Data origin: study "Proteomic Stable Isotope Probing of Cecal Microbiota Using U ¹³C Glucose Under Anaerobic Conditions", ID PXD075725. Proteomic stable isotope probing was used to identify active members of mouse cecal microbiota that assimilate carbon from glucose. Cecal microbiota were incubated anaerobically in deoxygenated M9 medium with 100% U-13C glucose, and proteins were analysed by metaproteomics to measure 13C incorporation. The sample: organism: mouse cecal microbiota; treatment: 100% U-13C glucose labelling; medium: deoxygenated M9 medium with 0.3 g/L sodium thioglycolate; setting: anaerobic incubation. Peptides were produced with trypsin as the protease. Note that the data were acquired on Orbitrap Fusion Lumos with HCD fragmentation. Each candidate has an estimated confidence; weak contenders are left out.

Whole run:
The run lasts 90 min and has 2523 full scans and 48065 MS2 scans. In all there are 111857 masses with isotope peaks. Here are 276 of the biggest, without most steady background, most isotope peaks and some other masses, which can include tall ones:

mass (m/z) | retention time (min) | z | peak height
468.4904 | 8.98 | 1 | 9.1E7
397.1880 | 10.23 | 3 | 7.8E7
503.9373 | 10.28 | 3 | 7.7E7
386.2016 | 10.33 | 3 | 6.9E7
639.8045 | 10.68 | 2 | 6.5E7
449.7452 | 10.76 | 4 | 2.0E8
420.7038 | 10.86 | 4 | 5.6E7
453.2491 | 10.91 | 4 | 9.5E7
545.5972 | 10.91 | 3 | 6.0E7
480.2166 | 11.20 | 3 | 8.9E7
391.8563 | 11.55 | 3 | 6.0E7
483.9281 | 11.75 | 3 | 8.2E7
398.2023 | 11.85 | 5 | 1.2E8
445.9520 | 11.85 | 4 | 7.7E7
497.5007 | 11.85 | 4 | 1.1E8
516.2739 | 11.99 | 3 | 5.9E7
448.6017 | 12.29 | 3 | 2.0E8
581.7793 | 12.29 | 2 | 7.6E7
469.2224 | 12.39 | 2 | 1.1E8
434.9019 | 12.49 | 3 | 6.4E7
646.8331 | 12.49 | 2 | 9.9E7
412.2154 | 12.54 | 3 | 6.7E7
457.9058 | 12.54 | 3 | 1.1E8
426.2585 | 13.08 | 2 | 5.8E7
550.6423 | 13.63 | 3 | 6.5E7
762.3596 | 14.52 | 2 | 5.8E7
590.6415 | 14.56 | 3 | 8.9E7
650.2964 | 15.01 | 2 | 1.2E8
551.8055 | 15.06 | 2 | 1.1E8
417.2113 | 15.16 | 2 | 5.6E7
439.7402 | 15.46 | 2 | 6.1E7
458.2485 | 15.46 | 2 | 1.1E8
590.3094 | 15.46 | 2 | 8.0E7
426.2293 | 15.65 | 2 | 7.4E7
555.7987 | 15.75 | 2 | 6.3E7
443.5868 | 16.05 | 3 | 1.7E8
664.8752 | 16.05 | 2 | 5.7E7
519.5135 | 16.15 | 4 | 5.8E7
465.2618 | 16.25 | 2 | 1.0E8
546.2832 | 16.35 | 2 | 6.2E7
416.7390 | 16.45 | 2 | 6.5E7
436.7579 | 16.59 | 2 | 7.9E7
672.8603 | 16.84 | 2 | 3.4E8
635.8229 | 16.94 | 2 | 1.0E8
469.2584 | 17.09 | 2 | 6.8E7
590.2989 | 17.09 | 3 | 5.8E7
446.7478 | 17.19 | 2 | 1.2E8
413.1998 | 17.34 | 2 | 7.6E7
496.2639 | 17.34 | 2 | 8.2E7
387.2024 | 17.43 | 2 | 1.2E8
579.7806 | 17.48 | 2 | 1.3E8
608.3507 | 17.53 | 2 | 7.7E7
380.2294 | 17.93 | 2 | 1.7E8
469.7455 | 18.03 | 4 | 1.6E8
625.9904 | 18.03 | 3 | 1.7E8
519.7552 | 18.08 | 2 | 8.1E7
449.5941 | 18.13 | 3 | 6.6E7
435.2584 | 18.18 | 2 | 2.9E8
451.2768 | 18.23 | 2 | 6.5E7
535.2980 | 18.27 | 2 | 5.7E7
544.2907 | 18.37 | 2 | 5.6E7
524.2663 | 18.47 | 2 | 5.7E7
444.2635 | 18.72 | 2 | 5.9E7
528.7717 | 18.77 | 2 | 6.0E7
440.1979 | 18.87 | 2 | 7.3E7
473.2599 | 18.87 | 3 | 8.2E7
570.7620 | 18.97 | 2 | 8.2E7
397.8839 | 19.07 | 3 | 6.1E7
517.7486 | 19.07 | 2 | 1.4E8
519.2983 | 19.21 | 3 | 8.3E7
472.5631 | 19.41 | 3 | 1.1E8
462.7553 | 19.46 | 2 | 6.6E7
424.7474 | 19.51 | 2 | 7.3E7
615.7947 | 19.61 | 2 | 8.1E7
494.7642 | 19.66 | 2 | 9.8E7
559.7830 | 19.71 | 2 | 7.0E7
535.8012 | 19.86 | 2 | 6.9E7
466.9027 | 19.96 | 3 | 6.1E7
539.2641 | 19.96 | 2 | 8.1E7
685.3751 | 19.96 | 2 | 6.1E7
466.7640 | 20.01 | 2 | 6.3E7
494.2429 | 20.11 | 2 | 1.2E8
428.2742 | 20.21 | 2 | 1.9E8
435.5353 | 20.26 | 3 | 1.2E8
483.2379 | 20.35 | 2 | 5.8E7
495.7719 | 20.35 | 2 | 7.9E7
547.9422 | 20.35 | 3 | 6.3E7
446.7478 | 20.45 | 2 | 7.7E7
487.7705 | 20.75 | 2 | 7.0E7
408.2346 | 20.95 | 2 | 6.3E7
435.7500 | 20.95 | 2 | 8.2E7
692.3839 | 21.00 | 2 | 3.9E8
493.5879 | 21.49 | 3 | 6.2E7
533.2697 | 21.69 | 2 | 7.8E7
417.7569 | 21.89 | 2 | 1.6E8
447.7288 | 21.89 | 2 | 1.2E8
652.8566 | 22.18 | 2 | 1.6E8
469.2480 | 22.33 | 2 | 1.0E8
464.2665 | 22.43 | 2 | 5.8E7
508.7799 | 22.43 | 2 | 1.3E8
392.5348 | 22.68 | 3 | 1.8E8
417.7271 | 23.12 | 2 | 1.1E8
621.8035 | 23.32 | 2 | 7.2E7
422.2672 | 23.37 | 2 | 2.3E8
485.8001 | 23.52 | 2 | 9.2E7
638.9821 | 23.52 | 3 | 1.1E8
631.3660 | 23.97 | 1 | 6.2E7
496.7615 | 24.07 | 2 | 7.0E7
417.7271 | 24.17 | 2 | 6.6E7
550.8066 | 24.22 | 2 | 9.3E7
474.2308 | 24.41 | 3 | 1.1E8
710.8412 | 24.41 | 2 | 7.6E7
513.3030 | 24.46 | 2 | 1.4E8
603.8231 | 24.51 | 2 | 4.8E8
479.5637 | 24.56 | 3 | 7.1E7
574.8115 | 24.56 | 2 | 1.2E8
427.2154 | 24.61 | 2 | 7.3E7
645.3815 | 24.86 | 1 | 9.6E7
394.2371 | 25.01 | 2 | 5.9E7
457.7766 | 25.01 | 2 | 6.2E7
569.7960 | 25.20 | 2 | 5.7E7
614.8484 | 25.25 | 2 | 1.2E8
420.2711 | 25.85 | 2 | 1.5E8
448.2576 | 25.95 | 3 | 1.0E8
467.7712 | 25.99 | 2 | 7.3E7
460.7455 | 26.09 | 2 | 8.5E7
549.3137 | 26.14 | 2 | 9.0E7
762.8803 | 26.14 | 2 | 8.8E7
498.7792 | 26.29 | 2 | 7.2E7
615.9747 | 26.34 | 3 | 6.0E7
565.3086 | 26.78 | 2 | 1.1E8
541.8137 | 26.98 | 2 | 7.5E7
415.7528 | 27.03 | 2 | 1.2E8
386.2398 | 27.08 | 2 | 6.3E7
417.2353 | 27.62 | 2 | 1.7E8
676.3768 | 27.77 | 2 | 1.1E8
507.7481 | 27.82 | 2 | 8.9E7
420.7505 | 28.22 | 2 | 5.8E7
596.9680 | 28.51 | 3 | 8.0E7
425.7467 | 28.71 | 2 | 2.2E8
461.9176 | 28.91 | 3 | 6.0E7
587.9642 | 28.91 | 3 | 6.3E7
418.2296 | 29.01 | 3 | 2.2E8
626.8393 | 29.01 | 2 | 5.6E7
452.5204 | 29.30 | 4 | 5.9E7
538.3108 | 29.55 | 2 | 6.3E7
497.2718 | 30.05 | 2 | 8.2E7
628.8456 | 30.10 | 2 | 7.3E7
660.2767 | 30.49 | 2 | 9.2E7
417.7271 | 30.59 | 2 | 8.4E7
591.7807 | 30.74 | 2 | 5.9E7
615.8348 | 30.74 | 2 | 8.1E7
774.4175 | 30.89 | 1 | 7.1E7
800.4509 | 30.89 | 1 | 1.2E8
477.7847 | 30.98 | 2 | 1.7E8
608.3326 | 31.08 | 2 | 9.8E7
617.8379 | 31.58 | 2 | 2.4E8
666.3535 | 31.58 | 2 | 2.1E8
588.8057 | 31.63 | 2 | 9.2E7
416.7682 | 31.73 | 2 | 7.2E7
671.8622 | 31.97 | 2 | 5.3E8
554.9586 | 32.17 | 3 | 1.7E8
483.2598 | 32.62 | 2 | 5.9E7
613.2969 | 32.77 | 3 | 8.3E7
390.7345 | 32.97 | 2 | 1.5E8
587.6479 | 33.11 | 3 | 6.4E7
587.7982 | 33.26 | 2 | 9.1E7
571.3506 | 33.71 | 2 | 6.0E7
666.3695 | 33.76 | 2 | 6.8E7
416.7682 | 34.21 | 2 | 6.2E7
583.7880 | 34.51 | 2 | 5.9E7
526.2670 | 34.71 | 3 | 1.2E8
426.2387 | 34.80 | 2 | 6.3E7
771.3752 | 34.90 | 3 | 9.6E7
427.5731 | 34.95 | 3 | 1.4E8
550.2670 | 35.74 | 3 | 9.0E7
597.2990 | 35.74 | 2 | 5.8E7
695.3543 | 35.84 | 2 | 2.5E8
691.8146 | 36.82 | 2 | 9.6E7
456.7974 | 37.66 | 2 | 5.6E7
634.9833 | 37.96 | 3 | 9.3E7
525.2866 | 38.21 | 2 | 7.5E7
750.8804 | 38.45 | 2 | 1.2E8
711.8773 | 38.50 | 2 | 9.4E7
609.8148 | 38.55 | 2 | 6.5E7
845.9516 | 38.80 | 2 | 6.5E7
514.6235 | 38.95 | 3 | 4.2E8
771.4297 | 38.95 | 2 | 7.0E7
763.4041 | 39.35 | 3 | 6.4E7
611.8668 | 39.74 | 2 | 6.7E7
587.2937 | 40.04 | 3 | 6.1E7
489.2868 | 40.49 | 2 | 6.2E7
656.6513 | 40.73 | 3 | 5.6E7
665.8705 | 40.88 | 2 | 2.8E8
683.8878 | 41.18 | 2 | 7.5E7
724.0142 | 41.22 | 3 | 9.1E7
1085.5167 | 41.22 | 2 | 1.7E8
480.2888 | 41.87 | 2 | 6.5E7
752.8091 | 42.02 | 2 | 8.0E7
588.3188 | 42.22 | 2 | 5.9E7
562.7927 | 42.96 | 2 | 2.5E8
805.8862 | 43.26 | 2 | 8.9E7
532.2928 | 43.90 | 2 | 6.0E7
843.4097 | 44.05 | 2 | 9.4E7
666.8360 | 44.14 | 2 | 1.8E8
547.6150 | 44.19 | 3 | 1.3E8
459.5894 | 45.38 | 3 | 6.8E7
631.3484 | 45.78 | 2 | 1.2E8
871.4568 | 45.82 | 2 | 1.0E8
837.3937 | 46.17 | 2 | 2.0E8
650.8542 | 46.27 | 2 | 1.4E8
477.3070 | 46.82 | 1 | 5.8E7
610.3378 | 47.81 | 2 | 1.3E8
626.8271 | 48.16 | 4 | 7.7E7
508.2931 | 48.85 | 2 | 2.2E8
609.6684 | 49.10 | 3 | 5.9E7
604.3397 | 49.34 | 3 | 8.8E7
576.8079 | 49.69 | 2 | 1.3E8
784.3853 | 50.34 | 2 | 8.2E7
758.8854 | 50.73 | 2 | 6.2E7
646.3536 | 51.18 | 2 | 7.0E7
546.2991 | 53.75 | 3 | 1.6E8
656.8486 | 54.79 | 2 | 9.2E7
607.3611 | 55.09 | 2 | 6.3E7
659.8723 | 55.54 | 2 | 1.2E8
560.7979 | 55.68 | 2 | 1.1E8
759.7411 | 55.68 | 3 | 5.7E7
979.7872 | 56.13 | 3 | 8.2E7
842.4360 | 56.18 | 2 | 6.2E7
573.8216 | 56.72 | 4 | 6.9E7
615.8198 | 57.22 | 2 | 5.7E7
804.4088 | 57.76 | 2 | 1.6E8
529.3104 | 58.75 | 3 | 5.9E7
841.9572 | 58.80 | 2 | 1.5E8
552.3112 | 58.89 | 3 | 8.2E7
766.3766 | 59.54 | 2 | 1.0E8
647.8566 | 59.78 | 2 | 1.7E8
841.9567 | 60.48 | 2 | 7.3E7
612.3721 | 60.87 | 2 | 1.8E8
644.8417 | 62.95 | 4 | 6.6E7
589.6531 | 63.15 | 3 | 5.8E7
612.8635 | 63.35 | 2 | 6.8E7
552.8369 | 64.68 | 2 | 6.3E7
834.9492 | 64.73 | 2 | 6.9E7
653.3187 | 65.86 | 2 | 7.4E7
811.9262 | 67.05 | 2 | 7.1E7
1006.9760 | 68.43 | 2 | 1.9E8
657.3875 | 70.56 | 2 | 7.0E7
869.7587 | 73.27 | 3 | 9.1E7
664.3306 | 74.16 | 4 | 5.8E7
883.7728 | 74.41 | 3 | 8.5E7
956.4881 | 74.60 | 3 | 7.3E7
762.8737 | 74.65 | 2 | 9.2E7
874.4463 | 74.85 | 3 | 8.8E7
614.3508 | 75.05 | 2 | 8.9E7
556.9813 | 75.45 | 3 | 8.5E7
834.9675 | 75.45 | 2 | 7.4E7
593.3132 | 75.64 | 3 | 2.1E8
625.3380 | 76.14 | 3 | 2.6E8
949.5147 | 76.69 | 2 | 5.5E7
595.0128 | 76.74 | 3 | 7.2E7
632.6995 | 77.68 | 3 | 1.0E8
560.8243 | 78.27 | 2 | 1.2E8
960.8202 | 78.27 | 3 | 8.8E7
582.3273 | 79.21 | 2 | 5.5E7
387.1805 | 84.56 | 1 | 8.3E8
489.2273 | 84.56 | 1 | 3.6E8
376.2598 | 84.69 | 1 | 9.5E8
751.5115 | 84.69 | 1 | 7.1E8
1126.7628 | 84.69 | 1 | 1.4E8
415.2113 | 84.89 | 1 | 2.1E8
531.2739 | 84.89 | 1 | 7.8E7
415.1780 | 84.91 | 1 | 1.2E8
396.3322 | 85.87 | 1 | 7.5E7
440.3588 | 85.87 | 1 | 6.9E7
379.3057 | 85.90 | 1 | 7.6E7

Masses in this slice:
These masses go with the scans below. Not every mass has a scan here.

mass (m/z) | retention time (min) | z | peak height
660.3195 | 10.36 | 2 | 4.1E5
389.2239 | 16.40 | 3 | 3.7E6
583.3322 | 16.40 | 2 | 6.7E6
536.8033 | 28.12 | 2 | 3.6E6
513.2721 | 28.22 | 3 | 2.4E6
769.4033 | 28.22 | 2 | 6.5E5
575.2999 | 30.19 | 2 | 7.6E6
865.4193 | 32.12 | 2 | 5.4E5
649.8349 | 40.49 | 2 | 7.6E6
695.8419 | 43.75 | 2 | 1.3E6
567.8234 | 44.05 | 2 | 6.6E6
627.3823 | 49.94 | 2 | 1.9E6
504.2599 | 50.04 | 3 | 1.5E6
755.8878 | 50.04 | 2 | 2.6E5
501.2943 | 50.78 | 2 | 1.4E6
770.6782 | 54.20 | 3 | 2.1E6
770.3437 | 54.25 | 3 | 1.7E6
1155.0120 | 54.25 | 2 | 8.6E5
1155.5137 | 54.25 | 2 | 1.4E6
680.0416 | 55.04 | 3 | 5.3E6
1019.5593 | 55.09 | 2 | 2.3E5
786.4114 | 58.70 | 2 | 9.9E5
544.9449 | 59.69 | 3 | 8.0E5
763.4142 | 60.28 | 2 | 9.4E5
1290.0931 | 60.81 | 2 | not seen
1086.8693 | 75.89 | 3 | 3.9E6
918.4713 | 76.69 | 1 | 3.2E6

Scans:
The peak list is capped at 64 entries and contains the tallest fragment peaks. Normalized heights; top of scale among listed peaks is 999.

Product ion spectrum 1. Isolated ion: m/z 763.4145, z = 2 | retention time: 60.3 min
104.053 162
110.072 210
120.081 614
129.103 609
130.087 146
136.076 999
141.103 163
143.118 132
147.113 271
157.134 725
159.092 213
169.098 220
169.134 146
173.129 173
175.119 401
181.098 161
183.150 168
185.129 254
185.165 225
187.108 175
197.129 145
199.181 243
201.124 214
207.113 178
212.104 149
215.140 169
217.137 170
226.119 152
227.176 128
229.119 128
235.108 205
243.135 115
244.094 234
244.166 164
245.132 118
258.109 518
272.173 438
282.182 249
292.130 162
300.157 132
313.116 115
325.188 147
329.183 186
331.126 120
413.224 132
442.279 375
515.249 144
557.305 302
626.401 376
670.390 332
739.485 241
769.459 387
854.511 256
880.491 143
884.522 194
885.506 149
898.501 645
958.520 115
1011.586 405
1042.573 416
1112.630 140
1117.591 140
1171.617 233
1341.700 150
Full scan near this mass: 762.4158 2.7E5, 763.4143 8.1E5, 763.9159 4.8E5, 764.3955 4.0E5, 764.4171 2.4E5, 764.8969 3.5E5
Peak assignments: 157.134 a2; 175.119 y1; 185.129 b2; 272.173 y2; 300.157 b3; 313.116 internal DNT-18; 329.183 internal NTL; 331.126 internal DNT; 442.279 y4; 515.249 b5; 557.305 y5; 670.390 y6; 769.459 y7; 880.491 y8-18; 898.501 y8; 1011.586 y9; 1112.630 y10; 1341.700 y12
Top candidate: AIDNTLEVIDAVPR (confidence 0.99)

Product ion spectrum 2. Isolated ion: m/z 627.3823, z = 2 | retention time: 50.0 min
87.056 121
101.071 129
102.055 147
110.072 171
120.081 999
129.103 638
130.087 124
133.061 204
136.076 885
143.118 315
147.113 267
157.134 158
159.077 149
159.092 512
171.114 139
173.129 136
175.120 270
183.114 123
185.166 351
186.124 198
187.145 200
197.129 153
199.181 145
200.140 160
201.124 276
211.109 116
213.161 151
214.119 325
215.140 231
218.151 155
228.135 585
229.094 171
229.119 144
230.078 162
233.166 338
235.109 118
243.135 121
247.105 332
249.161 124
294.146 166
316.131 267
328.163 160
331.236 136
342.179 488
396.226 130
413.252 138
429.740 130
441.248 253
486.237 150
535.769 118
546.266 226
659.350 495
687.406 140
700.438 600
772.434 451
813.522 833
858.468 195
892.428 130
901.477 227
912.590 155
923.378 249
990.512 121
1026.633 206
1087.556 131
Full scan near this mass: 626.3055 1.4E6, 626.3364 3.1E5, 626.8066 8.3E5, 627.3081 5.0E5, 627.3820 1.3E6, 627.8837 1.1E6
Peak assignments: 87.056 Imm-N; 101.071 Imm-Q; 129.103 y1-18; 130.087 y1-17; 147.113 y1; 200.140 a2; 201.124 y2-17; 211.109 b2-17; 218.151 y2; 228.135 b2; 328.163 internal NNV; 331.236 y3; 342.179 b3; 413.252 a4; 441.248 b4; 700.438 y7; 813.522 y8; 912.590 y9; 1026.633 y10
Top candidate: INNVLGQALLAK (confidence 0.99)

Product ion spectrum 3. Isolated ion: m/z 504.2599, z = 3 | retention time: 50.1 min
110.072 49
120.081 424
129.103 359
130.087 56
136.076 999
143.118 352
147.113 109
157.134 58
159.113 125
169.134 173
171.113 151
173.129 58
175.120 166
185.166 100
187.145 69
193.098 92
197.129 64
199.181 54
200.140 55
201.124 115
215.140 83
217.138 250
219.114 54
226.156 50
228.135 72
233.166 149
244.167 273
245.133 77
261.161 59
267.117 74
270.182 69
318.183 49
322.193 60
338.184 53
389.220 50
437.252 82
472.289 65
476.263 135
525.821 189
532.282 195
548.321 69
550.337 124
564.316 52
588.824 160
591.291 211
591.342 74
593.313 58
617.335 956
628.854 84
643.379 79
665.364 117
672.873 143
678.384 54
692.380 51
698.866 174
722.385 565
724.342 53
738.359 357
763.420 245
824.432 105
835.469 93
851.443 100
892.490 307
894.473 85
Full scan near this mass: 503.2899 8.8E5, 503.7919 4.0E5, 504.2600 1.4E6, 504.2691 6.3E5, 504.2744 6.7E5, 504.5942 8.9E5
Peak assignments: 120.081 Imm-F; 136.076 Imm-Y; 175.120 y1; 532.282 y8^2+; 564.316 y4; 588.824 y9^2+; 617.335 y10^2+; 698.866 y11^2+
Top candidate: GGYGLLRDDEFIR (confidence 0.99)
Another precursor seems to contribute: LGIGDIVYR, charge 2, m/z 503.29; its peaks: 171.113 b2; 338.184 y2; 437.252 y3; 550.337 y4; 665.364 y5; 722.385 y6; 835.469 y7; 892.490 y8

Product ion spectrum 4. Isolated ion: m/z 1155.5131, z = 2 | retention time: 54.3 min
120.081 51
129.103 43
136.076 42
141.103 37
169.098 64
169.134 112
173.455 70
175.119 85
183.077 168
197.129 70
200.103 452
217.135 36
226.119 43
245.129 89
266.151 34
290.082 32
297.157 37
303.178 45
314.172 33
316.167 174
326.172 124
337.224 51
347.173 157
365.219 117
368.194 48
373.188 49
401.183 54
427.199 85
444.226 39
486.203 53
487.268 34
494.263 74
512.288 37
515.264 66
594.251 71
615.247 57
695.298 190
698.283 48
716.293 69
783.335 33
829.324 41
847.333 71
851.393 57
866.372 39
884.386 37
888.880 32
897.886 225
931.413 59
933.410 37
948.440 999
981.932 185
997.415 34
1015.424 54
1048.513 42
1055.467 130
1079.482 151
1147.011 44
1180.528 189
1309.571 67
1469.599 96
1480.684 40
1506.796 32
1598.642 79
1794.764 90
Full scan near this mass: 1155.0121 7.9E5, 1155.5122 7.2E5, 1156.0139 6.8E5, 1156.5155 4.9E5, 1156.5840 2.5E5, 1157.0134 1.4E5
Peak assignments: 120.081 Imm-F; 141.103 internal PA-28; 169.098 internal PA; 169.134 internal PV-28; 175.119 y1; 183.077 b2-17; 197.129 internal PV; 200.103 b2; 217.135 internal FP-28; 245.129 internal FP; 266.151 internal PAP; 290.082 internal EC[+57.0215]; 303.178 y2; 316.167 internal FPA; 326.172 internal PVE; 347.173 b3; 365.219 internal PAPV; 373.188 internal QFP; 427.199 b4-17; 444.226 b4; 486.203 internal PVEC[+57.0215]; 487.268 a5; 494.263 internal PAPVE; 515.264 b5; 594.251 y4; 615.247 internal PVEC[+57.0215]E; 695.298 y5; 716.293 internal PVEC[+57.0215]ET; 851.393 y7; 888.880 y15-18^2+; 897.886 y15^2+; 931.413 y8-17; 933.410 y16^2+; 948.440 y8; 981.932 y17^2+; 1055.467 y18^2+; 1079.482 y9; 1180.528 y10; 1309.571 y11; 1469.599 y12; 1598.642 y13; 1794.764 y15
Top candidate: AQFPAPVEC[+57.0215]ETMPGVTC[+57.0215]MQR as its M+1 isotope (confidence 0.99)

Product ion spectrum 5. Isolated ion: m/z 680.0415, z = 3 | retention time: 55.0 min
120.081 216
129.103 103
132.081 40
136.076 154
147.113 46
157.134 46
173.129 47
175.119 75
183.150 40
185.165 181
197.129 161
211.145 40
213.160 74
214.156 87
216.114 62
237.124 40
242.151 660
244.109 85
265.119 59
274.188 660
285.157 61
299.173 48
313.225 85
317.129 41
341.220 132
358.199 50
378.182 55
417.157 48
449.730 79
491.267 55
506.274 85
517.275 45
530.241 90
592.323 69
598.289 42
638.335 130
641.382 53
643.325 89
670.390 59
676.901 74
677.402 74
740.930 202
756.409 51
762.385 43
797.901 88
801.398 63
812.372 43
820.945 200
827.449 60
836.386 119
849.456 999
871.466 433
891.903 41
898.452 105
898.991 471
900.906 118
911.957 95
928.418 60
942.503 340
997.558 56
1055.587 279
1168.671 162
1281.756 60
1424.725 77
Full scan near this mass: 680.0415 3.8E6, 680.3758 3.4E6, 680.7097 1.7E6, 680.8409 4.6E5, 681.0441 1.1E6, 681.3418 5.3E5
Peak assignments: 175.119 y1; 185.165 internal IV-28; 213.160 internal IV; 214.156 a3; 242.151 b3; 274.188 y2; 313.225 a4; 317.129 internal VGC[+57.0215]; 341.220 b4; 517.275 y5; 598.289 internal PEKGAD; 641.382 y12^2+; 676.901 y13^2+; 677.402 y13^2+ isotope; 740.930 y15^2+; 756.409 y7-18; 820.945 y16^2+; 849.456 y17^2+; 871.466 y8; 898.991 y18^2+; 942.503 y9; 1055.587 y10; 1168.671 y11; 1281.756 y12
Top candidate: GAIVGC[+57.0215]GAALLLAPEKGADVR (confidence 0.99)

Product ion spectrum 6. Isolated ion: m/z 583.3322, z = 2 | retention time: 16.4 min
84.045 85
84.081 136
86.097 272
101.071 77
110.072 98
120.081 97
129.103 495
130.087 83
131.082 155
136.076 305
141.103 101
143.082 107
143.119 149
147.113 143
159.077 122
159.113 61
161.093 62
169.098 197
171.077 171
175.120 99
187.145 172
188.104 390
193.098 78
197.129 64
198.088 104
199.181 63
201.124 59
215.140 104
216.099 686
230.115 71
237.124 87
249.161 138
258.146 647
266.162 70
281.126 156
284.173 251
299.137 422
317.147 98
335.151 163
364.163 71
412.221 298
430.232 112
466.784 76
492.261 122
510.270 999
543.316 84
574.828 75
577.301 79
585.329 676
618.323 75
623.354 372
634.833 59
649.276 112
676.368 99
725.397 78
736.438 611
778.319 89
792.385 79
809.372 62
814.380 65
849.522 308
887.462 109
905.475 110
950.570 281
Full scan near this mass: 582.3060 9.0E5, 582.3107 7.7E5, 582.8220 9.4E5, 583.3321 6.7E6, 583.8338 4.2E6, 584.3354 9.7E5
Peak assignments: 84.045 Imm-E-18; 84.081 Imm-K-17; 86.097 Imm-L/I; 110.072 Imm-H; 129.103 y1-18; 130.087 y1-17; 147.113 y1; 187.145 internal TI-28; 188.104 a2; 197.129 internal TI-18; 198.088 b2-18; 215.140 internal TI; 216.099 b2; 266.162 y2-18; 284.173 y2; 299.137 b3-18; 317.147 b3; 364.163 internal PEH; 412.221 b4-18; 430.232 b4; 466.784 y8-18^2+; 492.261 y4-18; 510.270 y4; 543.316 b5; 623.354 y5; 736.438 y6; 849.522 y7; 950.570 y8
Top candidate: NTTIIIPEHK (confidence 0.99)

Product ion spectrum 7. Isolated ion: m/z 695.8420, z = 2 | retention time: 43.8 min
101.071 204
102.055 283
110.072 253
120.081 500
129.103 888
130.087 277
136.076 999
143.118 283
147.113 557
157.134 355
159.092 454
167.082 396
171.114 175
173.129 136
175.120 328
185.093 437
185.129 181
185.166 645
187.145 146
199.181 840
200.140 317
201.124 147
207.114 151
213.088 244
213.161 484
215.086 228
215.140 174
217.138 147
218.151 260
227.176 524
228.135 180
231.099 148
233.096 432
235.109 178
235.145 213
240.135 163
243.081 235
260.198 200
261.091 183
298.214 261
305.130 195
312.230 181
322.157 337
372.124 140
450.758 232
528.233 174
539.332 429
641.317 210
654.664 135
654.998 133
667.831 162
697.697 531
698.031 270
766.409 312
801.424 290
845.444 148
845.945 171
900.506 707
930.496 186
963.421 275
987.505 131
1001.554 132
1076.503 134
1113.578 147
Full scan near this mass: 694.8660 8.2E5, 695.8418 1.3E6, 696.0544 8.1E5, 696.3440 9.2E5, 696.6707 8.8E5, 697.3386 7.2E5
Peak assignments: 102.055 a1; 129.103 y1-18; 130.087 y1-17; 147.113 y1; 233.096 a2; 243.081 b2-18; 260.198 y2; 261.091 b2; 372.124 b3-18; 450.758 y8^2+; 900.506 y8; 1001.554 y9; 1113.578 y10-17
Top candidate: EMETPDDSLIIK (confidence 0.90)

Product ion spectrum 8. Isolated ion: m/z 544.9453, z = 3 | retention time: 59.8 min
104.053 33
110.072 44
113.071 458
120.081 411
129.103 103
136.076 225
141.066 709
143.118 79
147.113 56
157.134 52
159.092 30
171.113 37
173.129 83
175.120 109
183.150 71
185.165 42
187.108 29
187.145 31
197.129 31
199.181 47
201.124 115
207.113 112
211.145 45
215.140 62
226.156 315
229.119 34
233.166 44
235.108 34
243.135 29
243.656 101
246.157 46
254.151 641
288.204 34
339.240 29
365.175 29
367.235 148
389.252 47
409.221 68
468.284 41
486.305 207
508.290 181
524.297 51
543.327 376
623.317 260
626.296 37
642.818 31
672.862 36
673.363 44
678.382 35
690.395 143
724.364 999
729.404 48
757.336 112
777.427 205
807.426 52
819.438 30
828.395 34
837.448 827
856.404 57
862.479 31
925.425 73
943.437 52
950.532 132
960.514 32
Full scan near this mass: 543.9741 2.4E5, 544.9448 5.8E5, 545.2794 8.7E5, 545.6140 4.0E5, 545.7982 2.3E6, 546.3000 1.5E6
Peak assignments: 104.053 Imm-M; 110.072 Imm-H; 120.081 Imm-F; 136.076 Imm-Y; 175.120 y1; 243.656 y4^2+; 288.204 y2; 389.252 y3; 486.305 y4; 543.327 y5; 626.296 b5; 673.363 y6-17; 690.395 y6; 757.336 b6; 777.427 y7; 856.404 b7; 925.425 b8-18; 943.437 b8
Top candidate: YPHLDMVSFGPTLR (confidence 0.99)

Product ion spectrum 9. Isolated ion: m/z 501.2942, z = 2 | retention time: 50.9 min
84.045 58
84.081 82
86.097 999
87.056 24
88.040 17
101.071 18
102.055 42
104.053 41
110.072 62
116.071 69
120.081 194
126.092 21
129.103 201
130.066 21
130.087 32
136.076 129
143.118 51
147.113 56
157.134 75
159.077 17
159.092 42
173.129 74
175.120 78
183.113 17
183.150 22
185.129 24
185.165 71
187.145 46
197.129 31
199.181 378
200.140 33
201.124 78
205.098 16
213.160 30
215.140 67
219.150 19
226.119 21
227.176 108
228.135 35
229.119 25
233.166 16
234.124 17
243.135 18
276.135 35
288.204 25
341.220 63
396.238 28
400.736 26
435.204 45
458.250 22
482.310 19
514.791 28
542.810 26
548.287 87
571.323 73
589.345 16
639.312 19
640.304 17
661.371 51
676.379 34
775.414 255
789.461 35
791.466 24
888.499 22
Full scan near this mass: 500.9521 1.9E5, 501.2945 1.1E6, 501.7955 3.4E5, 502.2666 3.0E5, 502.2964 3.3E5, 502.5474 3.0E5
Peak assignments: 84.045 Imm-E-18; 86.097 Imm-L/I; 87.056 Imm-N; 102.055 Imm-E; 104.053 Imm-M; 175.120 y1; 199.181 a2; 200.140 internal IN-28; 227.176 b2; 228.135 internal IN; 341.220 b3; 435.204 y3; 548.287 y4; 661.371 y5; 775.414 y6; 888.499 y7
Top candidate: LINLLMER (confidence 0.50); or LINILMER (confidence 0.50)
I/L variants: identical fragment masses.

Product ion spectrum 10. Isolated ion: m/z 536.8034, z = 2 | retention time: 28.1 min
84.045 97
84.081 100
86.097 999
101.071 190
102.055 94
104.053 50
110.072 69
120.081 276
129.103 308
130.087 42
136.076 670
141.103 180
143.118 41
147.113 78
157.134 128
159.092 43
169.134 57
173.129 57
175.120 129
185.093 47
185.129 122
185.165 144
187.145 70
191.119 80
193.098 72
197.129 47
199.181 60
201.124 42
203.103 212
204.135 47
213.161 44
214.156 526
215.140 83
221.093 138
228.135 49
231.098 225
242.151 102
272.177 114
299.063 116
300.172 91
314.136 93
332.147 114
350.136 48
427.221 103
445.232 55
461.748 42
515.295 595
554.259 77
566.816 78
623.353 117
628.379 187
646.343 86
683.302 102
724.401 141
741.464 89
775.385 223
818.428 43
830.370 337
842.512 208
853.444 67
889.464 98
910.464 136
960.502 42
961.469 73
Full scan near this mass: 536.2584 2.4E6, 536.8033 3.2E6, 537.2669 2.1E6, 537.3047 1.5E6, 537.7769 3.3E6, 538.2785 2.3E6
Peak assignments: 84.045 Imm-E-18; 86.097 Imm-L/I; 102.055 Imm-E; 175.120 y1; 203.103 a2; 231.098 b2; 314.136 b3-18; 332.147 b3; 427.221 b4-18; 445.232 b4; 515.295 y5; 628.379 y6; 741.464 y7; 842.512 y8
Top candidate: TETLLPVGSR (confidence 0.99)

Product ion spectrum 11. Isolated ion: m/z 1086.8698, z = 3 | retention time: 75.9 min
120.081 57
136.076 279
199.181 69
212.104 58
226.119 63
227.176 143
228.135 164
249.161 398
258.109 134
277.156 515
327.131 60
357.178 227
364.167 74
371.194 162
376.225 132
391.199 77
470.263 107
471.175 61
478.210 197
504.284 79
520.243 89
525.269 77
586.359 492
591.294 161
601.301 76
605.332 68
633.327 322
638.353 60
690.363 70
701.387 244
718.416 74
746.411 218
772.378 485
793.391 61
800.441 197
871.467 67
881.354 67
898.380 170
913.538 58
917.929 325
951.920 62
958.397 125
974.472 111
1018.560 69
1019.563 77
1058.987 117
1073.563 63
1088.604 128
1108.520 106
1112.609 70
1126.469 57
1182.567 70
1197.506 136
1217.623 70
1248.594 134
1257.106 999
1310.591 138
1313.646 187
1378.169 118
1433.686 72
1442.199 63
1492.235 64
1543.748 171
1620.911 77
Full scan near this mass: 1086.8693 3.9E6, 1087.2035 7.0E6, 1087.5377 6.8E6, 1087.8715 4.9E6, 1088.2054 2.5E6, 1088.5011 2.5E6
Peak assignments: 136.076 Imm-Y; 228.135 internal VQ; 249.161 a2; 258.109 internal QE; 277.156 b2; 357.178 internal VQE; 364.167 y3; 371.194 internal QEL; 376.225 b3; 391.199 internal YVQ; 470.263 internal VQEL; 478.210 y4; 504.284 b4; 520.243 internal YVQE; 591.294 y5; 605.332 a5; 633.327 b5; 690.363 y6; 718.416 a6; 746.411 b6; 951.920 y16^2+; 1058.987 y18^2+; 1108.520 y19^2+; 1248.594 y22-17^2+; 1257.106 y22^2+; 1313.646 y23^2+; 1378.169 y24^2+; 1433.686 y25-17^2+; 1442.199 y25^2+
Top candidate: LYVQELPSLVTLAC[+57.0215]NDNHMQELVINGC[+57.0215]K (confidence 0.90)

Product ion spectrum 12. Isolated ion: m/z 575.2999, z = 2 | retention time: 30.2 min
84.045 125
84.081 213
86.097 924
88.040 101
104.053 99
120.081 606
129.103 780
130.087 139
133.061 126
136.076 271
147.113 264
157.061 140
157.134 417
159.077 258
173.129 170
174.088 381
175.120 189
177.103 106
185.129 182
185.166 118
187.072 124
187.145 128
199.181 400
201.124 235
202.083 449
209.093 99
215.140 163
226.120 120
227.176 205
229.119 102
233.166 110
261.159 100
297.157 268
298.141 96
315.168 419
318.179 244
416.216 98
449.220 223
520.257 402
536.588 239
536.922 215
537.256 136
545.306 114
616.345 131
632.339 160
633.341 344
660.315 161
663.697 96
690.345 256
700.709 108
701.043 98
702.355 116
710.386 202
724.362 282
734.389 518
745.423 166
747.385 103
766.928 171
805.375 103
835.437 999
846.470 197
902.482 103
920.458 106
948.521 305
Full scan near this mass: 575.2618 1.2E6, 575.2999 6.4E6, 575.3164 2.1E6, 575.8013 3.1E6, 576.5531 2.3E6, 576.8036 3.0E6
Peak assignments: 84.081 Imm-K-17; 86.097 Imm-L/I; 104.053 Imm-M; 129.103 y1-18; 130.087 y1-17; 147.113 y1; 157.134 internal LA-28; 173.129 internal SL-28; 174.088 a2; 185.129 internal LA; 187.145 internal LT-28; 201.124 internal SL; 202.083 b2; 215.140 internal LT; 261.159 y3; 297.157 b3-18; 298.141 b3-17; 315.168 b3; 318.179 y4; 416.216 b4; 449.220 y5; 520.257 y6; 633.341 y7; 734.389 y8; 835.437 y9; 948.521 y10
Top candidate: NSLTTLAMGGGK (confidence 0.99)

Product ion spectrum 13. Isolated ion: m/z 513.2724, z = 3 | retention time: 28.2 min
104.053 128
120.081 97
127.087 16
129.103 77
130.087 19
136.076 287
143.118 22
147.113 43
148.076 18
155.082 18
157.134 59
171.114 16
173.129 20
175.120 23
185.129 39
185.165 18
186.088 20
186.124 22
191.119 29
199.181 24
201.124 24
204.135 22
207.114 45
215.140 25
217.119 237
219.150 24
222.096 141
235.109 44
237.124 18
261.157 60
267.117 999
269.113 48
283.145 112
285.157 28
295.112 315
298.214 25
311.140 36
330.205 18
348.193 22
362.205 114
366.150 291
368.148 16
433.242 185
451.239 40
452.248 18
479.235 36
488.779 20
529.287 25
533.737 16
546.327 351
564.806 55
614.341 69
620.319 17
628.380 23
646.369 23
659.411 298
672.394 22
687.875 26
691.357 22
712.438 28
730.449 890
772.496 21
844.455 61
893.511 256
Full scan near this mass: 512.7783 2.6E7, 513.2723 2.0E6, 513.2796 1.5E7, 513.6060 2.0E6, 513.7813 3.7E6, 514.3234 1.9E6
Peak assignments: 120.081 Imm-F; 129.103 y1-18; 130.087 y1-17; 136.076 Imm-Y; 147.113 y1; 283.145 a2; 311.140 b2; 529.287 y9^2+; 564.806 y10^2+; 614.341 y11^2+; 628.380 y5; 687.875 y12^2+; 844.455 y7
Top candidate: YFVANVTDERPVK (confidence 0.90)
Another precursor seems to contribute: MYAIIATGGK, charge 2, m/z 512.78; its peaks: 204.135 y2; 261.157 y3; 295.112 b2; 362.205 y4; 366.150 b3; 433.242 y5; 479.235 b4; 546.327 y6; 659.411 y7; 730.449 y8; 893.511 y9

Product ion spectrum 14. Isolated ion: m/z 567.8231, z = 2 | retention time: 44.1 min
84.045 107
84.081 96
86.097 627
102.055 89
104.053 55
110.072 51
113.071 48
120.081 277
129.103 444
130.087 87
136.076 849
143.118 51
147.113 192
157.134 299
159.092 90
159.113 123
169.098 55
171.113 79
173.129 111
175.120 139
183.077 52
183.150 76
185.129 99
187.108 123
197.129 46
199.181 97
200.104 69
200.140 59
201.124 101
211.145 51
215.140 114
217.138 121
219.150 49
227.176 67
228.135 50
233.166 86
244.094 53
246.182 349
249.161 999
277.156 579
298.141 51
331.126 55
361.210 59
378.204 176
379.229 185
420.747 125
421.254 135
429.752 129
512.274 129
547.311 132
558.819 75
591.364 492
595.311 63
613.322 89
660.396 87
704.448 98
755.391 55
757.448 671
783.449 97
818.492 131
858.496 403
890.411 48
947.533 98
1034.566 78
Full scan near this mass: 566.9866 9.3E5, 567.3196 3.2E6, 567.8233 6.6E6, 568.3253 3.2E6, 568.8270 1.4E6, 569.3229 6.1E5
Peak assignments: 84.081 Imm-K-17; 86.097 Imm-L/I; 129.103 y1-18; 130.087 y1-17; 136.076 Imm-Y; 147.113 y1; 173.129 internal LS-28; 183.150 internal PL-28; 197.129 internal LT-18; 201.124 internal LS; 211.145 internal PL; 215.140 internal LT; 246.182 y2; 249.161 a2; 277.156 b2; 361.210 y3; 378.204 b3; 379.229 y7^2+; 420.747 y8-18^2+; 429.752 y8^2+; 512.274 internal PLSVD; 547.311 y5; 558.819 parent-18^2+; 660.396 y6; 757.448 y7; 858.496 y8
Top candidate: YLTPLSVDVK (confidence 0.99)
Another precursor seems to contribute: VSENIGIFVR, charge 2, m/z 567.32; its peaks: 175.120 y1; 187.108 b2; 421.254 y3; 591.364 y5; 704.448 y6; 818.492 y7; 947.533 y8; 1034.566 y9

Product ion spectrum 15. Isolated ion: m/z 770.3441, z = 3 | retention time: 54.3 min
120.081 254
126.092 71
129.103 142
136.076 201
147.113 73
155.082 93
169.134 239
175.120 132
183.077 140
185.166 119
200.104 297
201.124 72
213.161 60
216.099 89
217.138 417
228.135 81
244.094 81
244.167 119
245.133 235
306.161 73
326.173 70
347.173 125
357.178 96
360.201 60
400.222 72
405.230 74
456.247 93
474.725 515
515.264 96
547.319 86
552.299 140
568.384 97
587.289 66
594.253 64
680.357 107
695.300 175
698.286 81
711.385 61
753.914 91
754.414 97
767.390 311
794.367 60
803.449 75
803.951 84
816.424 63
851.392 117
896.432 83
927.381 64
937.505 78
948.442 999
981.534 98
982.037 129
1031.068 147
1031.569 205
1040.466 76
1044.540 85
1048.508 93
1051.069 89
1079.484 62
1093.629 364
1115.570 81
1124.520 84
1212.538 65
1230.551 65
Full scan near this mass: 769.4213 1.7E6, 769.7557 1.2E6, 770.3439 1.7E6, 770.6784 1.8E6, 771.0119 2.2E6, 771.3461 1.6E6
Peak assignments: 120.081 Imm-F; 175.120 y1; 183.077 b2-17; 200.104 b2; 326.173 internal PVE; 347.173 b3; 474.725 y8^2+; 515.264 b5; 594.253 y4; 695.300 y5; 711.385 b7; 794.367 y6; 851.392 y7; 948.442 y8; 1079.484 y9; 1212.538 b11-18; 1230.551 b11
Top candidate: AQFPAPVEC[+57.0215]ETMPGVTC[+57.0215]MQR (confidence 0.99)

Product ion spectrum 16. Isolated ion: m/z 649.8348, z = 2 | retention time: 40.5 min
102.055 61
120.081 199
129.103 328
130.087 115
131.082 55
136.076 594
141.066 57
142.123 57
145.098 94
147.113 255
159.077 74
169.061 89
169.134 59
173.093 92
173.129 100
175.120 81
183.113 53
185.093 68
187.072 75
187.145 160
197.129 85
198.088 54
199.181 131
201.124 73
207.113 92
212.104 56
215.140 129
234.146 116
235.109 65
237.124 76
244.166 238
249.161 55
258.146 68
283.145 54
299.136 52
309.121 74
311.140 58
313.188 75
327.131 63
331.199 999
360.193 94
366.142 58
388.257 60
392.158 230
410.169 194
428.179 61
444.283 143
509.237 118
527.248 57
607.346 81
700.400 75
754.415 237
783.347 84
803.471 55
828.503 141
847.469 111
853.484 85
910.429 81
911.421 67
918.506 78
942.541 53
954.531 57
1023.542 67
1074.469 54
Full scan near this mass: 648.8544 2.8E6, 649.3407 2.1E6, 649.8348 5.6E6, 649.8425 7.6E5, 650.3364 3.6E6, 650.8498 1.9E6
Peak assignments: 102.055 a1; 120.081 Imm-F; 129.103 y1-18; 130.087 y1-17; 136.076 Imm-Y; 147.113 y1; 159.077 a2; 169.061 b2-18; 173.129 internal TV-28; 183.113 internal TV-18; 185.093 internal PS; 187.072 b2; 201.124 internal TV; 234.146 y2; 283.145 internal FY-28; 311.140 internal FY; 313.188 y3-18; 327.131 b4-18; 331.199 y3; 428.179 b5-18; 444.283 y4; 527.248 b6-18; 607.346 y5; 754.415 y6; 853.484 y7; 954.531 y8
Top candidate: EGGTTVFYIPSK (confidence 0.99)

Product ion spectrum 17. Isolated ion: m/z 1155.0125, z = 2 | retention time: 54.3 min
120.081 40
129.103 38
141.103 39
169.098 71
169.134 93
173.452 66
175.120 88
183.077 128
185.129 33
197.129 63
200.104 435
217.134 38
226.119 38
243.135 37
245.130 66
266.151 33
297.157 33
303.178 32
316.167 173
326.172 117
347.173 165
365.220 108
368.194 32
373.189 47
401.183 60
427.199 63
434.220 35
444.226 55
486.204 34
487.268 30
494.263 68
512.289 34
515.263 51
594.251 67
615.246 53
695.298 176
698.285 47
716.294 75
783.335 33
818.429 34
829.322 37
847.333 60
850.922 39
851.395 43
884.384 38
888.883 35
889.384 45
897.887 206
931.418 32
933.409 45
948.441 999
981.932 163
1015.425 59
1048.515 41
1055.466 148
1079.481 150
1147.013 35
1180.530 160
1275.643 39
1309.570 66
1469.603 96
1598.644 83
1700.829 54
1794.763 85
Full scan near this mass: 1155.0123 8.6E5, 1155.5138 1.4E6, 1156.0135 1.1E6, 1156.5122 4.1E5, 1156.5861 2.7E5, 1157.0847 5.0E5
The same neutral mass as scan 15, at another charge and at about the same time. The peaks in common include scan 15's b3, b5, y1, y4, y5, y7, y8 and y9.
Peak assignments: 120.081 Imm-F; 141.103 internal PA-28; 169.098 internal PA; 169.134 internal PV-28; 175.120 y1; 183.077 b2-17; 197.129 internal PV; 200.104 b2; 217.134 internal FP-28; 245.130 internal FP; 266.151 internal PAP; 303.178 y2; 316.167 internal FPA; 326.172 internal PVE; 347.173 b3; 365.220 internal PAPV; 373.189 internal QFP; 427.199 b4-17; 434.220 y3; 444.226 b4; 486.204 internal PVEC[+57.0215]; 487.268 a5; 494.263 internal PAPVE; 515.263 b5; 594.251 y4; 615.246 internal PVEC[+57.0215]E; 695.298 y5; 716.294 internal PVEC[+57.0215]ET; 851.395 y7; 888.883 y15-18^2+; 889.384 y15-18^2+ isotope; 897.887 y15^2+; 931.418 y8-17; 933.409 y16^2+; 948.441 y8; 981.932 y17^2+; 1055.466 y18^2+; 1079.481 y9; 1180.530 y10; 1309.570 y11; 1469.603 y12; 1598.644 y13; 1794.763 y15
Top candidate: AQFPAPVEC[+57.0215]ETMPGVTC[+57.0215]MQR (confidence 0.99)

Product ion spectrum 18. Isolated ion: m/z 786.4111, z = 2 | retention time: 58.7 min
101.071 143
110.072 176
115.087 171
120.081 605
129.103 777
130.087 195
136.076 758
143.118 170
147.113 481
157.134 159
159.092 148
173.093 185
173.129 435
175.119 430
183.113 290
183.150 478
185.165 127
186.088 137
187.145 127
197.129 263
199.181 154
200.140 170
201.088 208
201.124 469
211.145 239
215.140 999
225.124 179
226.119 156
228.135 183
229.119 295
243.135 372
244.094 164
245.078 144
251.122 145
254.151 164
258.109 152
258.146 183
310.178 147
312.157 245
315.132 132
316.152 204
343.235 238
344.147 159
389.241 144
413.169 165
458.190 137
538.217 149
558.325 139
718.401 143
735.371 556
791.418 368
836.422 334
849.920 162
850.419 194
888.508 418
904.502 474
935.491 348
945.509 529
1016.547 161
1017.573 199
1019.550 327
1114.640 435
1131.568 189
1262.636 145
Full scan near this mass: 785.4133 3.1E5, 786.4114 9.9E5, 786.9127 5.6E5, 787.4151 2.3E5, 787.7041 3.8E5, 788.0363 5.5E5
Peak assignments: 129.103 y1-18; 130.087 y1-17; 147.113 y1; 201.124 a2; 229.119 b2; 258.146 y2-18; 316.152 a3; 344.147 b3; 389.241 y3; 458.190 b4; 538.217 b5-17; 791.418 y7; 904.502 y8; 1114.640 y10
Top candidate: LDDNPILDTSVLEK (confidence 0.99)

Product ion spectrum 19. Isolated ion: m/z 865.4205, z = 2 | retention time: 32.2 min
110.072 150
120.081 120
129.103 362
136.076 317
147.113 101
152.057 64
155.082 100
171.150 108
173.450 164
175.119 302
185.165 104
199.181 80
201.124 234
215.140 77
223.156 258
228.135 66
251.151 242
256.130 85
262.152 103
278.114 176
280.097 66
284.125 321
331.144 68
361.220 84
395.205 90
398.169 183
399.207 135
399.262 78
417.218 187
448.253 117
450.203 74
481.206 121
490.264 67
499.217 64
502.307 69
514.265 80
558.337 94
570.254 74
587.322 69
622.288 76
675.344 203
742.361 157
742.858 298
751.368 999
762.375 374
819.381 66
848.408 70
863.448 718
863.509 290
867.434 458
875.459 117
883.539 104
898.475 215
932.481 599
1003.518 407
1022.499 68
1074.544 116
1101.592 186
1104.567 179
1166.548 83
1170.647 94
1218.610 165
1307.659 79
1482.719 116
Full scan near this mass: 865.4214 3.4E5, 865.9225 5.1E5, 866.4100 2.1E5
Peak assignments: 175.119 y1; 201.124 a2; 262.152 y2; 284.125 internal PGE; 361.220 y3; 398.169 internal PGEN; 490.264 y4; 499.217 internal PGENT; 570.254 internal PGENTA; 675.344 y6; 742.361 y15-18^2+; 742.858 y15-17^2+; 751.368 y15^2+; 762.375 y7; 875.459 y8; 932.481 y9; 1003.518 y10; 1104.567 y11; 1218.610 y12
Top candidate: DLPGENTAGLSGQEVSR (confidence 0.99)

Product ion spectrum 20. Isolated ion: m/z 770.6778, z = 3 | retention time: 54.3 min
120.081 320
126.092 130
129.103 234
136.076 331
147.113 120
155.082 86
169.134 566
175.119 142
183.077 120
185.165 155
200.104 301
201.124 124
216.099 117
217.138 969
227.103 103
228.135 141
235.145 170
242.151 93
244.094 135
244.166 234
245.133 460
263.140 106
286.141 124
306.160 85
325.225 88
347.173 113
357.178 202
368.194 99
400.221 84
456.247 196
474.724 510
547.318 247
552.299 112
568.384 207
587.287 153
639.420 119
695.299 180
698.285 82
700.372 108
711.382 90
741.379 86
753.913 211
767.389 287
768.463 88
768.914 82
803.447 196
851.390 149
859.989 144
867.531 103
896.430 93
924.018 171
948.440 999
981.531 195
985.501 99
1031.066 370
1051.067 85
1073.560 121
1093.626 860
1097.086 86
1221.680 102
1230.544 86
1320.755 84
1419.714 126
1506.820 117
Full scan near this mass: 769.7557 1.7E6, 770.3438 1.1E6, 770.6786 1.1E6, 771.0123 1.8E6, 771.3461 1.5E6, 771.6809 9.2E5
Peak assignments: 120.081 Imm-F; 175.119 y1; 183.077 b2-17; 200.104 b2; 347.173 b3; 474.724 y8^2+; 695.299 y5; 711.382 b7; 851.390 y7; 948.440 y8; 1230.544 b11
Top candidate: AQFPAPVEC[+57.0215]ETMPGVTC[+57.0215]MQR as its M+1 isotope (confidence 0.90)

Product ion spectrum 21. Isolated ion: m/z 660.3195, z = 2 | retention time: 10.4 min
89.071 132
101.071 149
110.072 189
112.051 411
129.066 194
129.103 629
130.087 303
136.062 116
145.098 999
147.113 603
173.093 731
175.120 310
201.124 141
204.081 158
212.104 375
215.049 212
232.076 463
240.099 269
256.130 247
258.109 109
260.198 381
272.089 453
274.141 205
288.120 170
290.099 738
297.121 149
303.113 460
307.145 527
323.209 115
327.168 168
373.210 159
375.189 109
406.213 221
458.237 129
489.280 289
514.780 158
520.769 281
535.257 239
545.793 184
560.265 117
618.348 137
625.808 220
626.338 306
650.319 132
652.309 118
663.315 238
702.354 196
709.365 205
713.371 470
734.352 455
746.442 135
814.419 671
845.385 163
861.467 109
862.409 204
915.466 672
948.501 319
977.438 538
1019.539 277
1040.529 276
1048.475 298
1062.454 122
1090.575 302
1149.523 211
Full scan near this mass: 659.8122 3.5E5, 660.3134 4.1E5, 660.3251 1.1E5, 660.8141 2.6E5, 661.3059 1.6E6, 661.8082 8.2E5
Peak assignments: no ion series assigned
Top candidate: no reliable match

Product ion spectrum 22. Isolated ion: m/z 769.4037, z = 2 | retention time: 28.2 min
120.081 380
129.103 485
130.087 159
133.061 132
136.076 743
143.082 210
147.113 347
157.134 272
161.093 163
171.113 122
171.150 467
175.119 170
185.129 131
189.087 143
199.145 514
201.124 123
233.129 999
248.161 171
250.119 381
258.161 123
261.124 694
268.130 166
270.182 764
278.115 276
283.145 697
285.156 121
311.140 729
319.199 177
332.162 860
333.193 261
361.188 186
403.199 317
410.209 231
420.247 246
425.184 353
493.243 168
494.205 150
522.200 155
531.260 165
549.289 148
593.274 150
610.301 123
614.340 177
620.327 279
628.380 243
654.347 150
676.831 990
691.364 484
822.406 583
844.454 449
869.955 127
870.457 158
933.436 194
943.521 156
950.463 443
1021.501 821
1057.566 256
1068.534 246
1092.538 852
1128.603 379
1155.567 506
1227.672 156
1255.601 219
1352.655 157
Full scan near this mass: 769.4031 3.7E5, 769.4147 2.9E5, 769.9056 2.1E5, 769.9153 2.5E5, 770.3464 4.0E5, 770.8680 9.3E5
Same neutral mass as scan 13, at another charge and at about the same time. Shared peaks include scan 13's b2, y1, y5, y7 and y11^2+.
Peak assignments: 120.081 Imm-F; 129.103 y1-18; 130.087 y1-17; 136.076 Imm-Y; 147.113 y1; 283.145 a2; 285.156 internal VAN; 311.140 b2; 410.209 b3; 614.340 y11^2+; 628.380 y5; 844.454 y7; 943.521 y8; 1057.566 y9; 1128.603 y10; 1227.672 y11
Top candidate: YFVANVTDERPVK (confidence 0.99)
Another precursor seems to contribute: VVAISGSGNVATYTAK, charge 2, m/z 769.41; its peaks: 199.145 b2; 270.182 b3; 319.199 y3; 654.347 y6; 1068.534 y11; 1155.567 y12

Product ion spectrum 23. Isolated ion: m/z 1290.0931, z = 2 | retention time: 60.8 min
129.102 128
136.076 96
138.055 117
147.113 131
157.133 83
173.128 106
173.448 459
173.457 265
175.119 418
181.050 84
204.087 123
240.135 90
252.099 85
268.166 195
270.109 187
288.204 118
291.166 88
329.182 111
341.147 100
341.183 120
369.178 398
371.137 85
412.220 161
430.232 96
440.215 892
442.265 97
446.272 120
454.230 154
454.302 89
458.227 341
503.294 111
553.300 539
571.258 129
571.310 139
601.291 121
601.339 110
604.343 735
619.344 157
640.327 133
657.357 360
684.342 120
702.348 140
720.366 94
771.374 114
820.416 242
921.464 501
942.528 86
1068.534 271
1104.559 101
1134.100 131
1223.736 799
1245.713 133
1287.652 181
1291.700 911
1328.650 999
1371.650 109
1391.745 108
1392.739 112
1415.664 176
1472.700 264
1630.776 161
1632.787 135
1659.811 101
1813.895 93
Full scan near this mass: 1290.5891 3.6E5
Peak assignments: 136.076 Imm-Y; 175.119 y1; 270.109 b3-18; 288.204 y2; 329.182 internal GTVA; 369.178 b4-18; 430.232 a5; 440.215 b5-18; 446.272 y4; 458.227 b5; 503.294 y5; 553.300 b6-18; 571.310 b6; 604.343 y6; 684.342 b7-18; 702.348 b7; 771.374 b8-18; 820.416 y8; 921.464 y9; 1068.534 y10; 1328.650 y12; 1472.700 y14; 1630.776 y16
Top candidate: EGTVAIMSC[+57.0215]GTGSPYFTTDTGSALR (confidence 0.99)

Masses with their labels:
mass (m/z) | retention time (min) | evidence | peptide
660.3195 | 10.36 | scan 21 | unassigned
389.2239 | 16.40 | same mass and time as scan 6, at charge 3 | NTTIIIPEHK
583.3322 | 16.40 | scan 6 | NTTIIIPEHK
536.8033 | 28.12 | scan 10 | TETLLPVGSR
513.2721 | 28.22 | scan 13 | YFVANVTDERPVK
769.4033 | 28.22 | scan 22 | YFVANVTDERPVK
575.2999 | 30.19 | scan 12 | NSLTTLAMGGGK
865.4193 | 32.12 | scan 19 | DLPGENTAGLSGQEVSR
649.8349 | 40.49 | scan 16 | EGGTTVFYIPSK
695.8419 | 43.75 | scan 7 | EMETPDDSLIIK
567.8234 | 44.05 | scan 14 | YLTPLSVDVK
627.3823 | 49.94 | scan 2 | INNVLGQALLAK
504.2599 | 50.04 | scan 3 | GGYGLLRDDEFIR
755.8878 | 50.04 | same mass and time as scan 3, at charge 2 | GGYGLLRDDEFIR
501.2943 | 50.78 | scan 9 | LINLLMER (I or L uncertain)
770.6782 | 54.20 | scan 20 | AQFPAPVEC[+57.0215]ETMPGVTC[+57.0215]MQR as its M+1 isotope
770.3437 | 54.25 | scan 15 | AQFPAPVEC[+57.0215]ETMPGVTC[+57.0215]MQR
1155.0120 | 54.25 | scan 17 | AQFPAPVEC[+57.0215]ETMPGVTC[+57.0215]MQR
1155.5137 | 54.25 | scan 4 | AQFPAPVEC[+57.0215]ETMPGVTC[+57.0215]MQR as its M+1 isotope
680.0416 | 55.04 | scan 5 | GAIVGC[+57.0215]GAALLLAPEKGADVR
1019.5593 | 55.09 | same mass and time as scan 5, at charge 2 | GAIVGC[+57.0215]GAALLLAPEKGADVR
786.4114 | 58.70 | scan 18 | LDDNPILDTSVLEK
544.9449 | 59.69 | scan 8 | YPHLDMVSFGPTLR
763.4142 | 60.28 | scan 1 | AIDNTLEVIDAVPR
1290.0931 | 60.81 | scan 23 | EGTVAIMSC[+57.0215]GTGSPYFTTDTGSALR
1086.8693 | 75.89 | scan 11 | LYVQELPSLVTLAC[+57.0215]NDNHMQELVINGC[+57.0215]K
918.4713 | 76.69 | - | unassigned